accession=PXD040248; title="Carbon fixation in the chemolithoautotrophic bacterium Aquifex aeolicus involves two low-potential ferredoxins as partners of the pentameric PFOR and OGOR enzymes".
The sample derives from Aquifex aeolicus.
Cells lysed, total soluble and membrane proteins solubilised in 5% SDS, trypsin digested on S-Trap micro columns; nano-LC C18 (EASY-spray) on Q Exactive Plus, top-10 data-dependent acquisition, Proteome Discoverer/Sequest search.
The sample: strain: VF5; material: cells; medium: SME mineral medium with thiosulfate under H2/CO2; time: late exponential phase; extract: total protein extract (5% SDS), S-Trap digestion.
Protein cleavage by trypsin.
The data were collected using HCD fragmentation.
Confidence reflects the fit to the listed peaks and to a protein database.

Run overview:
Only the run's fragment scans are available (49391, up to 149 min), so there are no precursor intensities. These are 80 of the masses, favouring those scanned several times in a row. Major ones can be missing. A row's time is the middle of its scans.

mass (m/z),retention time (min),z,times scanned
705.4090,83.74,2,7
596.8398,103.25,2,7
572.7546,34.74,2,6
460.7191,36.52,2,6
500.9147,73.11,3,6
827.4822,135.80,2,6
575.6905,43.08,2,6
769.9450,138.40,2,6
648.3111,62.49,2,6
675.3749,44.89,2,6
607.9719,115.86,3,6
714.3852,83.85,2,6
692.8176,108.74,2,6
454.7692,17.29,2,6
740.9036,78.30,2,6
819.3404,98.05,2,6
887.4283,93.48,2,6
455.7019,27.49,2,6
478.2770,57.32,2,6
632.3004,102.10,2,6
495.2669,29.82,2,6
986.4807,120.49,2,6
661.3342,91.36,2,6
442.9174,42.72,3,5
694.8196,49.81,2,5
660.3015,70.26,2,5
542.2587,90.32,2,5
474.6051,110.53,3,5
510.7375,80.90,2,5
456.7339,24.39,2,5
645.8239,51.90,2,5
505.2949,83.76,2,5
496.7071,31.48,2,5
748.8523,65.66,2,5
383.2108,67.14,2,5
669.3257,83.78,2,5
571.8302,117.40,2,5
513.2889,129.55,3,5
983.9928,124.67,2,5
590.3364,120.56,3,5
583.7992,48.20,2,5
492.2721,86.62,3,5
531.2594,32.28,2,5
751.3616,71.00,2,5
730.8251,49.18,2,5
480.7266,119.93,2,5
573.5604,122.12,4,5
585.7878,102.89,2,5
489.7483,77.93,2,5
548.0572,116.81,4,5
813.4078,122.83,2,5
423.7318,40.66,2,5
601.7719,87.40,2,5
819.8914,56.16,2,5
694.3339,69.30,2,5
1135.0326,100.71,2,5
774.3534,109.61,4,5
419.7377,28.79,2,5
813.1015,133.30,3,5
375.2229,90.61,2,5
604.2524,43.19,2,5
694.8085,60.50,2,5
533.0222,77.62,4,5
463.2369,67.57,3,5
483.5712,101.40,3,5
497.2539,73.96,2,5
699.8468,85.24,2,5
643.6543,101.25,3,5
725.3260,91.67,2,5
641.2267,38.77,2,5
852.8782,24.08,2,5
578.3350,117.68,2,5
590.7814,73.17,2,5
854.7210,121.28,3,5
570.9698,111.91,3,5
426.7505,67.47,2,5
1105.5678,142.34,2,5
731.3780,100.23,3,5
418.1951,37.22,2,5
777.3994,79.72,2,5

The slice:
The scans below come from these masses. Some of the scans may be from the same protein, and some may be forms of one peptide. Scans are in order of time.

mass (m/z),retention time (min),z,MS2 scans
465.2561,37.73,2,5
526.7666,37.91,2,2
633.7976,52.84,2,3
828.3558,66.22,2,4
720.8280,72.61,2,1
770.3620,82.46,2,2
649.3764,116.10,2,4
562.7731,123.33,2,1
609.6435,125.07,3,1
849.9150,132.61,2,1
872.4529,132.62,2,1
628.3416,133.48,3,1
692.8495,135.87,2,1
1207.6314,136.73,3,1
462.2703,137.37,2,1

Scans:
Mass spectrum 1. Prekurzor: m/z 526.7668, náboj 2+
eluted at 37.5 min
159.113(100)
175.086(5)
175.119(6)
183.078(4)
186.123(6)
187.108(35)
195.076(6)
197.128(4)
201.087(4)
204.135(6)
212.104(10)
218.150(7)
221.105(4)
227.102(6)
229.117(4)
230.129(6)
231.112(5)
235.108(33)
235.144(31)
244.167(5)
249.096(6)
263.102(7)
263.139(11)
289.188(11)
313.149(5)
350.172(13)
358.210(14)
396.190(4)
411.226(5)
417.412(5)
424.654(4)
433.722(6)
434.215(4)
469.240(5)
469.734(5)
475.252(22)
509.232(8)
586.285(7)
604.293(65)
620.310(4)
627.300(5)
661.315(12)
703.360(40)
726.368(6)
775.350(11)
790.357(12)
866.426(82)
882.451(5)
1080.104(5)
Rank 1: SVYVEGEAAK
Confidence: 0.99
From: Malate dehydrogenase 2 (mdh2, O67581)
Interpreted peaks: 159.11 a2; 183.08 internal EA-H2O; 187.11 b2; 201.09 internal EA; 218.15 y2; 229.12 internal VE; 235.14 internal VY-CO; 263.14 internal VY; 289.19 y3; 350.17 b3; 433.72 y8²⁺; 475.25 y5; 586.29 y6-H2O; 604.29 y6; 703.36 y7; 866.43 y8

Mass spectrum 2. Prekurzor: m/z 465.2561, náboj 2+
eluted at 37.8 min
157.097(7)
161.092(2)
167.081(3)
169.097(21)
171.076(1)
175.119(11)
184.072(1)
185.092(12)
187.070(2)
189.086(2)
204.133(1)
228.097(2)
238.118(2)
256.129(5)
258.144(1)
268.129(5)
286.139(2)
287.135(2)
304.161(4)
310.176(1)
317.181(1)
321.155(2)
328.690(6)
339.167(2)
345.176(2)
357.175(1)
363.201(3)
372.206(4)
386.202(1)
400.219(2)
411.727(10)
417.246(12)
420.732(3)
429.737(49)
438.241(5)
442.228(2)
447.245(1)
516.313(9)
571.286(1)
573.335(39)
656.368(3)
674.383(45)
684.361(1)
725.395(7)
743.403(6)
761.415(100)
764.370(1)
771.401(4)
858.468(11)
Rank 1: LEGNVEIR
Confidence: 0.20
Alternative assignments: LENGVEIR, probability 0.15
These differ by one swap of neighbours.
From: Uncharacterized protein aq_2172 (aq_2172, O67921), if the peptide is right
Interpreted peaks (first sequence): 175.12 y1; 400.22 y3-NH3; 417.25 y3; 516.31 y4

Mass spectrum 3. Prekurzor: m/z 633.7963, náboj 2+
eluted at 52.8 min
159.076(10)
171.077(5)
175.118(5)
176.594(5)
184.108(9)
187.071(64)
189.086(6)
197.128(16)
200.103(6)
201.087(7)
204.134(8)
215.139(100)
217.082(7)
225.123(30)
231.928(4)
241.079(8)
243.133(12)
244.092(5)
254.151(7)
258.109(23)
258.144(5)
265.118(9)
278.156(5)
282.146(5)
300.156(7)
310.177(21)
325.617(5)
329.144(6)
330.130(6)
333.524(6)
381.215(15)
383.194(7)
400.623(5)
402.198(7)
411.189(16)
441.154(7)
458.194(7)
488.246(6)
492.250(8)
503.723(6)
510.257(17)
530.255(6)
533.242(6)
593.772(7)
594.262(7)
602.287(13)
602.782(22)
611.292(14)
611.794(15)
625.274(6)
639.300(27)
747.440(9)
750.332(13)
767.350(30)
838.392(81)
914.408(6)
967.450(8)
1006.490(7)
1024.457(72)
Rank 1: ELGEAQEEAYK
Confidence: 0.99
From: Thermococcal nuclease homolog (nucI, O66926)
Interpreted peaks: 159.08 internal GE-CO; 187.07 internal GE; 200.10 internal AQ; 201.09 internal EA; 215.14 a2; 225.12 b2-H2O; 243.13 b2; 258.11 internal QE; 282.15 b3-H2O; 300.16 b3; 310.18 y2; 329.14 internal EAQ; 330.13 internal EEA; 381.22 y3; 411.19 b4-H2O; 492.25 y4-H2O; 503.72 y9-H2O²⁺; 510.26 y4; 625.27 parent-NH3²⁺; 639.30 y5; 750.33 y6-NH3; 767.35 y6; 838.39 y7; 967.45 y8; 1024.46 y9

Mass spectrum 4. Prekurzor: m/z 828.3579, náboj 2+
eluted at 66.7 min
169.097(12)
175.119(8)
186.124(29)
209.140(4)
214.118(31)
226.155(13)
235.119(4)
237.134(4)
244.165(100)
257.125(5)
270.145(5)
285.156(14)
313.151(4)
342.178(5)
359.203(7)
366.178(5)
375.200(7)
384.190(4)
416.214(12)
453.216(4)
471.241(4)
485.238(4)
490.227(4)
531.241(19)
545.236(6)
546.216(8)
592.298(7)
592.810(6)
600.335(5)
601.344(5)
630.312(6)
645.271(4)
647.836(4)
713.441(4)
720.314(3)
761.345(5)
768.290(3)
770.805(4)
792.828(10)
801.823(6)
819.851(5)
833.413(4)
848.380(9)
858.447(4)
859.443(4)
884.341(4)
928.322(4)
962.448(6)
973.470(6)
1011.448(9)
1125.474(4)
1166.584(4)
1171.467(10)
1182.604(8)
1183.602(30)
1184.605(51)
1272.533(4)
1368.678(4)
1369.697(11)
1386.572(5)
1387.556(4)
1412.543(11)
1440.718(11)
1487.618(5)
Rank 1: no confident match

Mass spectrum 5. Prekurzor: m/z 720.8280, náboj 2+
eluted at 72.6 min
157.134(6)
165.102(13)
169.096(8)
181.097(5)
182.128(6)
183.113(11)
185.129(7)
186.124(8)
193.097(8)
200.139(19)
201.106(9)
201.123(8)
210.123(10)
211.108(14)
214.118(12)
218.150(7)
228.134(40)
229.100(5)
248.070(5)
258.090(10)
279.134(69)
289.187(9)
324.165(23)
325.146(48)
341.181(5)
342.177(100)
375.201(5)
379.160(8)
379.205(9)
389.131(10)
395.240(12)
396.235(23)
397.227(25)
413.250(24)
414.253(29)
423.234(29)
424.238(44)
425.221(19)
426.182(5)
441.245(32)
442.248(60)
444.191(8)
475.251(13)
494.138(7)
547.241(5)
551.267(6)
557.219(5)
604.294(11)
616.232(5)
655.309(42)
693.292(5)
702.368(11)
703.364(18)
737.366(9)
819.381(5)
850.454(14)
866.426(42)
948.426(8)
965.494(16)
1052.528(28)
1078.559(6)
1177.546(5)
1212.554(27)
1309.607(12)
Compared with scan 1, this peptide measures about 388.12 Da heavier. Recurring here: that scan's y2, y3, y5, y6, y7 and y8.
Rank 1: MPC[+57.0215]SVYVEGEAAK
Confidence: 0.99
From: Malate dehydrogenase 2 (mdh2, O67581)
Interpreted peaks: 200.14 y2-H2O; 201.11 a2; 201.12 y2-NH3; 218.15 y2; 229.10 b2; 289.19 y3; 389.13 b3; 444.19 internal PC[+57.0215]SV; 475.25 y5; 557.22 b5-H2O; 604.29 y6; 655.31 y12²⁺; 703.36 y7; 866.43 y8; 965.49 y9; 1052.53 y10; 1212.55 y11; 1309.61 y12

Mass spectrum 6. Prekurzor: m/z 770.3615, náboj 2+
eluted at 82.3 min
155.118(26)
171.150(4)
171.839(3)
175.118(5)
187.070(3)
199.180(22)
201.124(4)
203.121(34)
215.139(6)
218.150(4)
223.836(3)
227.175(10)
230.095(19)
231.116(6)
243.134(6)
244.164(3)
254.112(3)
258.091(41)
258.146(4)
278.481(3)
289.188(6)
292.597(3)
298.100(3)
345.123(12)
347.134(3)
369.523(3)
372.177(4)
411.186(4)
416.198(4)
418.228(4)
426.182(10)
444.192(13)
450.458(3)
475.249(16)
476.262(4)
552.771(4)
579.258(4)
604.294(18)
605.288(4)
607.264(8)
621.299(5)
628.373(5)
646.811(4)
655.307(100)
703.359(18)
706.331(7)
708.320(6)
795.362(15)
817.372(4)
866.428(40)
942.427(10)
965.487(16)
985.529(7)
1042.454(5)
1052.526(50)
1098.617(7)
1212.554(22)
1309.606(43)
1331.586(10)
Relative to scan 5, the neutral mass is about 99.07 Da heavier. Shared peaks include that scan's y6, y7, y8, y9, y10, y11, y12 and y12²⁺.
Rank 1: VMPC[+57.0215]SVYVEGEAAK
Confidence: 0.99
From: Malate dehydrogenase 2 (mdh2, O67581)
Interpreted peaks: 187.07 internal EG; 201.12 y2-NH3; 203.12 a2; 218.15 y2; 230.10 internal PC[+57.0215]-CO; 231.12 b2; 258.09 internal PC[+57.0215]; 289.19 y3; 345.12 internal PC[+57.0215]S; 418.23 y4; 444.19 internal PC[+57.0215]SV; 475.25 y5; 604.29 y6; 655.31 y12²⁺; 703.36 y7; 866.43 y8; 965.49 y9; 1052.53 y10; 1212.55 y11; 1309.61 y12

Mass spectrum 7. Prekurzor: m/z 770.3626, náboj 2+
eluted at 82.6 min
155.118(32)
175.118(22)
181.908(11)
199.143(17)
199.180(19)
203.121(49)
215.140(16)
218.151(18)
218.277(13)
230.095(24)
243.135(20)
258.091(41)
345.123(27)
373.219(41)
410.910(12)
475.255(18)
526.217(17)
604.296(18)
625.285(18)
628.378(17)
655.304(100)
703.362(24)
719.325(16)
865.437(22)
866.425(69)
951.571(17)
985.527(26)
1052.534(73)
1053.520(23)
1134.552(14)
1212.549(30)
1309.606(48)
Same precursor as scan 6 and at about the same time. Shared peaks include that scan's y5, y6, y7, y8, y10, y11, y12 and y12²⁺.
Rank 1: VMPC[+57.0215]SVYVEGEAAK
Confidence: 0.99
From: Malate dehydrogenase 2 (mdh2, O67581)
Interpreted peaks: 203.12 a2; 218.15 y2; 230.10 internal PC[+57.0215]-CO; 258.09 internal PC[+57.0215]; 345.12 internal PC[+57.0215]S; 475.26 y5; 604.30 y6; 655.30 y12²⁺; 703.36 y7; 866.43 y8; 1052.53 y10; 1212.55 y11; 1309.61 y12

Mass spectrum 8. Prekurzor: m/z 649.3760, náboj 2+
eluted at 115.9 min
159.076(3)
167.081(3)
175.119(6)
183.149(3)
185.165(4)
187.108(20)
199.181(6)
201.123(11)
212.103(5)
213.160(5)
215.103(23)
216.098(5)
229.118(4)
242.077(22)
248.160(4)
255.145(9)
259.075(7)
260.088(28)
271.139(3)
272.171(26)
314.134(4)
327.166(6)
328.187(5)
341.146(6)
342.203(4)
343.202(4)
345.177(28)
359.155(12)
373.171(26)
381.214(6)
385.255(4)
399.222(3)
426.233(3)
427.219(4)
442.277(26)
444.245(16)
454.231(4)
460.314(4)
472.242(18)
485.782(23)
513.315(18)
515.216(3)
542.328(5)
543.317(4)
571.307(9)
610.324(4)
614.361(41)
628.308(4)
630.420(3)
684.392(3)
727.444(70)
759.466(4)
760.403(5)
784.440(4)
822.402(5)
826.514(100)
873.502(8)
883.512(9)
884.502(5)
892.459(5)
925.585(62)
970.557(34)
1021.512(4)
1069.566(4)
Rank 1: GSDIVVITAGIPR
Confidence: 0.99
From: Malate dehydrogenase 2 (mdh2, O67581)
Interpreted peaks: 175.12 y1; 185.17 internal IV-CO; 201.12 internal DI-CO; 213.16 internal IV; 229.12 internal DI; 242.08 b3-H2O; 255.15 y2-NH3; 260.09 b3; 272.17 y2; 328.19 internal DIV; 345.18 a4; 373.17 b4; 385.26 y3; 442.28 y4; 444.25 a5; 454.23 b5-H2O; 472.24 b5; 513.32 y5; 543.32 a6; 571.31 b6; 614.36 y6; 684.39 b7; 727.44 y7; 826.51 y8; 925.59 y9

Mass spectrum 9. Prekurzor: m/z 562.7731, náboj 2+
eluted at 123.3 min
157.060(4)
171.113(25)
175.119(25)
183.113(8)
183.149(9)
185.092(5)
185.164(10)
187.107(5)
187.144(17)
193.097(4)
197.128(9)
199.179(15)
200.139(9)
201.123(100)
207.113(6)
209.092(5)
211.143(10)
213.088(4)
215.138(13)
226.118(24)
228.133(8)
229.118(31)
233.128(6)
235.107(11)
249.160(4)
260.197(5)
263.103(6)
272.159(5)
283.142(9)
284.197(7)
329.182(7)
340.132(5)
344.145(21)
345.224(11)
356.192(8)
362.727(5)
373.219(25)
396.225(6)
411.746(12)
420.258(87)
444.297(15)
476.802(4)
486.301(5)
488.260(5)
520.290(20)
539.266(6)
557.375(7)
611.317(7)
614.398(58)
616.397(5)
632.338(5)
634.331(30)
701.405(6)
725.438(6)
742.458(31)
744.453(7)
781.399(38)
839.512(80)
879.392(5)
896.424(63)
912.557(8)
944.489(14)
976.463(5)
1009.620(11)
Rank 1: DLDFNFPTR
Confidence: 0.99
From: Cell shape-determining protein MreC (aq_847, O67014)
Interpreted peaks: 175.12 y1; 201.12 a2; 229.12 b2; 344.15 b3; 356.19 y3-NH3; 373.22 y3; 520.29 y4; 634.33 y5; 781.40 y6; 879.39 y7-NH3; 896.42 y7
Probable co-eluting peptide: IGLPQGIVGLR, charge 2, m/z 561.85; its peaks: 171.11 b2; 284.20 b3; 345.22 y3; 557.38 y5; 614.40 y6; 742.46 y7; 839.51 y8; 1009.62 y10

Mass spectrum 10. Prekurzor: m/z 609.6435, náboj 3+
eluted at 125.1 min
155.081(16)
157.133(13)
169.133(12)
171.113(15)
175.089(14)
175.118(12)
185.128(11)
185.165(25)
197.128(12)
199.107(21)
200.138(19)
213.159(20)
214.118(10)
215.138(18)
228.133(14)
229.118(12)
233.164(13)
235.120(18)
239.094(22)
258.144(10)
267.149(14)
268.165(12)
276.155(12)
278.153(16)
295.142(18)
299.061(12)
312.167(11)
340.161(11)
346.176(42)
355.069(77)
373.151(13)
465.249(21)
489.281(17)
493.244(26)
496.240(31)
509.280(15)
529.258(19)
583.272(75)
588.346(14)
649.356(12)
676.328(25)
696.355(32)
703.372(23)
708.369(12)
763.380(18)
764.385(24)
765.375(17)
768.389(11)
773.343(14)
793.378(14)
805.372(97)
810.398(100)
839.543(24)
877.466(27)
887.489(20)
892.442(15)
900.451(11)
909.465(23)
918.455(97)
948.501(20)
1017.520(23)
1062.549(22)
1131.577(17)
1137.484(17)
Rank 1: KGVEDFELVNLSGYEK
Confidence: 0.99
From: Malate dehydrogenase 2 (mdh2, O67581)
Interpreted peaks: 185.17 internal LV-CO; 199.11 b4-NH3²⁺; 200.14 internal NL-CO; 213.16 internal LV; 214.12 internal VN; 228.13 internal NL; 229.12 internal VE; 258.14 y2-H2O; 268.17 b3-NH3; 276.16 y2; 496.24 y4; 529.26 b5; 583.27 y5; 676.33 b6; 696.36 y6; 793.38 y7-NH3; 805.37 b7; 810.40 y7; 892.44 y8-NH3; 900.45 b8-H2O; 909.47 y8; 918.46 b8; 1017.52 b9; 1131.58 b10

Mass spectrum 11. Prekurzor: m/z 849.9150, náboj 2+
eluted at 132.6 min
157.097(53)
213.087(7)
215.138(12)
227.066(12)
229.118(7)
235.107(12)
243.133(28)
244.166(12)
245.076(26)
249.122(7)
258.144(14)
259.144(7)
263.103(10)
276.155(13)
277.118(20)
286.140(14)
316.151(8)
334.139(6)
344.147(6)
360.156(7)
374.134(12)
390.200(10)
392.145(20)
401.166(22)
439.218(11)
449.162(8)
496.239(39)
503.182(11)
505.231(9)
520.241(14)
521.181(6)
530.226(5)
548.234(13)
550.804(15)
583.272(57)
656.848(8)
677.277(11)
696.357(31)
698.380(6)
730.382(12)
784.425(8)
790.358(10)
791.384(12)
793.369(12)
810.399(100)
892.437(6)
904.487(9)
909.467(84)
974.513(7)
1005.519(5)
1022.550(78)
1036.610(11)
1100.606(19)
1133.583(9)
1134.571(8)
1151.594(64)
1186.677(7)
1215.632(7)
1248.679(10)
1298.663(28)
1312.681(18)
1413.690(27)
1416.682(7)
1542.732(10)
Against scan 10, this peptide measures about 128.09 Da lighter. Shared peaks include that scan's y2, y4, y5, y6, y7 and y8. Moved by the same mass: that scan's b5 to 401.17 (b4 here), b6 to 548.23 (b5 here), b7 to 677.28 (b6 here), b8 to 790.36 (b7 here).
Rank 1: GVEDFELVNLSGYEK
Confidence: 0.99
From: Malate dehydrogenase 2 (mdh2, O67581)
Interpreted peaks: 157.10 b2; 215.14 internal EL-CO; 227.07 internal ED-H2O; 229.12 internal VE; 235.11 internal DF-CO; 243.13 internal EL; 245.08 internal ED; 249.12 internal FE-CO; 258.14 a3; 263.10 internal DF; 276.16 y2; 277.12 internal FE; 286.14 b3; 344.15 internal VED; 374.13 internal EDF-H2O; 390.20 internal FEL; 392.15 internal EDF; 401.17 b4; 439.22 y3; 496.24 y4; 505.23 internal DFEL; 520.24 a5; 530.23 b5-H2O; 548.23 b5; 583.27 y5; 677.28 b6; 696.36 y6; 790.36 b7; 793.37 y7-NH3; 810.40 y7; 892.44 y8-NH3; 909.47 y8; 1005.52 y9-NH3; 1022.55 y9; 1133.58 y10-H2O; 1134.57 y10-NH3; 1151.59 y10; 1298.66 y11; 1413.69 y12; 1542.73 y13

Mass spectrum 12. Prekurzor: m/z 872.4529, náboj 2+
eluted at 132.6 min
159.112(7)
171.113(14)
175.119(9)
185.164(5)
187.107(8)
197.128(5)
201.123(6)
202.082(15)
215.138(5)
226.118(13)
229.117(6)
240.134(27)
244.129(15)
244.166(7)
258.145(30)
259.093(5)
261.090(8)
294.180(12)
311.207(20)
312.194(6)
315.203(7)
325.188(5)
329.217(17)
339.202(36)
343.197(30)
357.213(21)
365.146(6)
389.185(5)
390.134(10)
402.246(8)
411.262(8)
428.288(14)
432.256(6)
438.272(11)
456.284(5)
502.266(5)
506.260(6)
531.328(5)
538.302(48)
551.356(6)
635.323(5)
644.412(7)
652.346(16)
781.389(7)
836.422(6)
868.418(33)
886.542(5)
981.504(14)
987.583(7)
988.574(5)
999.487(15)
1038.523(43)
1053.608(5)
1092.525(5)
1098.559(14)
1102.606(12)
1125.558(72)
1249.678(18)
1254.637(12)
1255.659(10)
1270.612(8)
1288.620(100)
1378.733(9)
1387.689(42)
Rank 1: IGSVVYSGISENPFFK
Confidence: 0.99
From: Cell shape-determining protein MreC (aq_847, O67014)
Interpreted peaks: 159.11 internal SV-CO; 171.11 b2; 187.11 internal SV; 201.12 internal IS; 226.12 internal GSV-H2O; 240.13 b3-H2O; 244.13 internal GSV; 258.15 b3; 294.18 y2; 329.22 a4; 339.20 b4-H2O; 343.20 internal GSVV; 357.21 b4; 428.29 a5; 438.27 b5-H2O; 456.28 b5; 538.30 y4; 635.32 y5-NH3; 652.35 y5; 781.39 y6; 868.42 y7; 981.50 y8; 1038.52 y9; 1125.56 y10; 1270.61 y11-H2O; 1288.62 y11; 1387.69 y12

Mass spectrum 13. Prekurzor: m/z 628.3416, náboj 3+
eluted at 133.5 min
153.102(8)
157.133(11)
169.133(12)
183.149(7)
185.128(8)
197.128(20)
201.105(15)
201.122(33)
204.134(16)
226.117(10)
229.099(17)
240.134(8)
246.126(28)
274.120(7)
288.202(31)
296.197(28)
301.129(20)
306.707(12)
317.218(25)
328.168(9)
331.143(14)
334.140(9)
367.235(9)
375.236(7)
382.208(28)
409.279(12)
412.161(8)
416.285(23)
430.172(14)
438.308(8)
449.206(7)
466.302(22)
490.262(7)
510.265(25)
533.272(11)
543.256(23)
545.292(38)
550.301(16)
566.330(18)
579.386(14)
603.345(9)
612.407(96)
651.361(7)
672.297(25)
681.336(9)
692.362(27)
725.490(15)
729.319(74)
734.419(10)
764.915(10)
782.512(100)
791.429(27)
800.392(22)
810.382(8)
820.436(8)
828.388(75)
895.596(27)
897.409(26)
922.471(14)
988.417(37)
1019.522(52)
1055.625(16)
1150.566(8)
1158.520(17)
Rank 1: HYEIEGVC[+57.0215]IGLPVVLGK
Confidence: 0.99
From: Malate dehydrogenase 2 (mdh2, O67581)
Interpreted peaks: 169.13 internal PV-CO; 197.13 internal PV; 204.13 y2; 246.13 internal C[+57.0215]I-CO; 274.12 internal C[+57.0215]I; 296.20 internal PVV; 301.13 b2; 306.71 y6²⁺; 317.22 y3; 331.14 internal C[+57.0215]IG; 367.24 internal GLPV; 409.28 internal LPVV; 412.16 b3-H2O; 416.29 y4; 430.17 b3; 466.30 internal PVVLG; 543.26 b4; 612.41 y6; 672.30 b5; 725.49 y7; 729.32 b6; 782.51 y8; 800.39 a7; 810.38 b7-H2O; 828.39 b7; 895.60 y9; 988.42 b8; 1055.63 y10; 1158.52 b10

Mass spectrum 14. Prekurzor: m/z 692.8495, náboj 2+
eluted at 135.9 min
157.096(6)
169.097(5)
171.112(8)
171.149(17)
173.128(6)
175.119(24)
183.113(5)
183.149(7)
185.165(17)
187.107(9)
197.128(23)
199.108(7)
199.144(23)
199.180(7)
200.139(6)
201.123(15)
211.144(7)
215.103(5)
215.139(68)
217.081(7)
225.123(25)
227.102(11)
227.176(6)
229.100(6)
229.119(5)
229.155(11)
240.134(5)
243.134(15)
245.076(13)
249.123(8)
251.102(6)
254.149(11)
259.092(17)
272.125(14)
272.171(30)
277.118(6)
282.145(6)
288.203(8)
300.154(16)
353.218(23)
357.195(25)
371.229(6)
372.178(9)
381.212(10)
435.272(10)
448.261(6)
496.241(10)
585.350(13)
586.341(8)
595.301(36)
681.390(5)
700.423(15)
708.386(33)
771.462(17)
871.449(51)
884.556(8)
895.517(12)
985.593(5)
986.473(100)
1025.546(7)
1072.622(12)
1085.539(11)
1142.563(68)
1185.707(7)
Rank 1: ELGVDYLC[+57.0215]FIR
Confidence: 0.99
From: Riboflavin biosynthesis protein (ribF, O66535)
Interpreted peaks: 157.10 internal GV; 171.11 internal LG; 175.12 y1; 187.11 internal VD-CO; 215.10 internal VD; 215.14 a2; 225.12 b2-H2O; 243.13 b2; 272.13 internal GVD; 282.15 b3-H2O; 288.20 y2; 300.15 b3; 381.21 b4-H2O; 435.27 y3; 496.24 b5-H2O; 595.30 y4; 708.39 y5; 871.45 y6; 986.47 y7; 1085.54 y8; 1142.56 y9

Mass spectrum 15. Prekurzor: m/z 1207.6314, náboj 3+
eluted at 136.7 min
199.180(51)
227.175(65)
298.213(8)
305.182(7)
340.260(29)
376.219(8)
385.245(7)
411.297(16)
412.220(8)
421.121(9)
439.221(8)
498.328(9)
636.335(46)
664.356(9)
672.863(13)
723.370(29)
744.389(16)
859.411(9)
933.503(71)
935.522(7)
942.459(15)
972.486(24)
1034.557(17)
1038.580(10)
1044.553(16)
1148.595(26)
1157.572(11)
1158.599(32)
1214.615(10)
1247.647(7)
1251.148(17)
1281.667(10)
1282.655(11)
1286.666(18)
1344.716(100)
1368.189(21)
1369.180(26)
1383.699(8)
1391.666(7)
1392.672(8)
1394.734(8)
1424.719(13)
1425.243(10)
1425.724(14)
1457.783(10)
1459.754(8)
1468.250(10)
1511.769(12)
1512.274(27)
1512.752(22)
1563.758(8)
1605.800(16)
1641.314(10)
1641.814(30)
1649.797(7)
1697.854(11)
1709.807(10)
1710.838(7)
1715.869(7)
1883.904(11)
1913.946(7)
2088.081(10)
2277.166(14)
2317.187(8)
Rank 1: LILASTSSLYAGQPMPFKEELPVNTPISPYAASK
Confidence: 0.99
From: Nucleotide sugar epimerase (nse, O67354)
Interpreted peaks: 199.18 a2; 227.18 b2; 298.21 internal ILA; 305.18 y3; 340.26 b3; 376.22 y4; 385.25 internal ILAS; 411.30 b4; 412.22 internal PVNT; 498.33 b5; 636.34 y6; 664.36 y13-NH3²⁺; 672.86 y13²⁺; 723.37 y7; 744.39 internal PFKEEL; 933.50 y9; 1034.56 y10; 1044.55 y19²⁺; 1148.60 y11; 1158.60 y21²⁺; 1247.65 y12; 1251.15 y23²⁺; 1286.67 y24²⁺; 1344.72 y13; 1368.19 y25²⁺; 1424.72 y26²⁺; 1457.78 y14; 1459.75 y27-NH3²⁺; 1468.25 y27²⁺; 1511.77 y28²⁺; 1512.27 y28²⁺ M+1; 1605.80 y30²⁺; 1641.31 y31²⁺; 1641.81 y31²⁺ M+1; 1697.85 y32²⁺; 1715.87 y16; 2088.08 y19; 2277.17 b21

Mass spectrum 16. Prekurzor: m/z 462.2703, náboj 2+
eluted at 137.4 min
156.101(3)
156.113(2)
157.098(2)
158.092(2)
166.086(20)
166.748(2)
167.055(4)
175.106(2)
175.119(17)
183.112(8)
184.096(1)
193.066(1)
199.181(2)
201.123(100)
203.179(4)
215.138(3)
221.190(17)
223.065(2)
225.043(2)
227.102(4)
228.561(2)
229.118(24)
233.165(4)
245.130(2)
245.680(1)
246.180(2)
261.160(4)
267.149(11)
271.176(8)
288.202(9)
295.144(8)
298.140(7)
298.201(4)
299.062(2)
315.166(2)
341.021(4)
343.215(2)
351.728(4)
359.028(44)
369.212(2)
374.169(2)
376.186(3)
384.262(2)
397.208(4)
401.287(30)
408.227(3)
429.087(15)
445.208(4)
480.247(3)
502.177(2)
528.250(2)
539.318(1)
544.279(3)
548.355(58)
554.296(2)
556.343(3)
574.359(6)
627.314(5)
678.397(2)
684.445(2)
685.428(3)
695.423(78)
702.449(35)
Rank 1: DLFFIIR
Confidence: 0.99
From: Cell shape-determining protein MreC (aq_847, O67014)
Interpreted peaks: 158.09 y1-NH3; 175.12 y1; 201.12 a2; 229.12 b2; 233.17 internal LF-CO; 261.16 internal LF; 267.15 internal FF-CO; 271.18 y2-NH3; 288.20 y2; 295.14 internal FF; 376.19 b3; 384.26 y3-NH3; 401.29 y3; 408.23 internal LFF; 548.36 y4; 678.40 y5-NH3; 695.42 y5

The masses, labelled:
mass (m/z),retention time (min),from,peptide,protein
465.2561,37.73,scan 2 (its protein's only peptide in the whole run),LEGNVEIR (only a guess),"aq_2172, if the peptide is right (rests on one peptide)"
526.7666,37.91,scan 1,SVYVEGEAAK,mdh2
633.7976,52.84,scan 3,ELGEAQEEAYK,nucI
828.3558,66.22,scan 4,not assigned,-
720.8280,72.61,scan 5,MPC[+57.0215]SVYVEGEAAK,mdh2
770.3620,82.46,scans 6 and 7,VMPC[+57.0215]SVYVEGEAAK,mdh2
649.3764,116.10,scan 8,GSDIVVITAGIPR,mdh2
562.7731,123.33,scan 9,DLDFNFPTR,Cell shape-determining protein MreC (O67014)
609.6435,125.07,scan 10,KGVEDFELVNLSGYEK,mdh2
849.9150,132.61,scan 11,GVEDFELVNLSGYEK,mdh2
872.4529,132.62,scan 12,IGSVVYSGISENPFFK,Cell shape-determining protein MreC (O67014)
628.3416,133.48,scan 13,HYEIEGVC[+57.0215]IGLPVVLGK,mdh2
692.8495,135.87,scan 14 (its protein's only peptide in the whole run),ELGVDYLC[+57.0215]FIR,ribF (rests on one peptide)
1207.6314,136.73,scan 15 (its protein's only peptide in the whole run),LILASTSSLYAGQPMPFKEELPVNTPISPYAASK,nse (rests on one peptide)
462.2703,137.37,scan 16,DLFFIIR,Cell shape-determining protein MreC (O67014)

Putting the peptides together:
- Scans 1, 5, 6, 7, 8, 10, 11 and 13: 7 peptides of Malate dehydrogenase 2 (mdh2, O67581). These scans cover residues 88-100 and 264-310 of its 334 residues.
- Scans 9, 12 and 16: 3 peptides of Cell shape-determining protein MreC (aq_847, O67014). These scans cover residues 103-111, 128-134 and 228-243 of its 264 residues.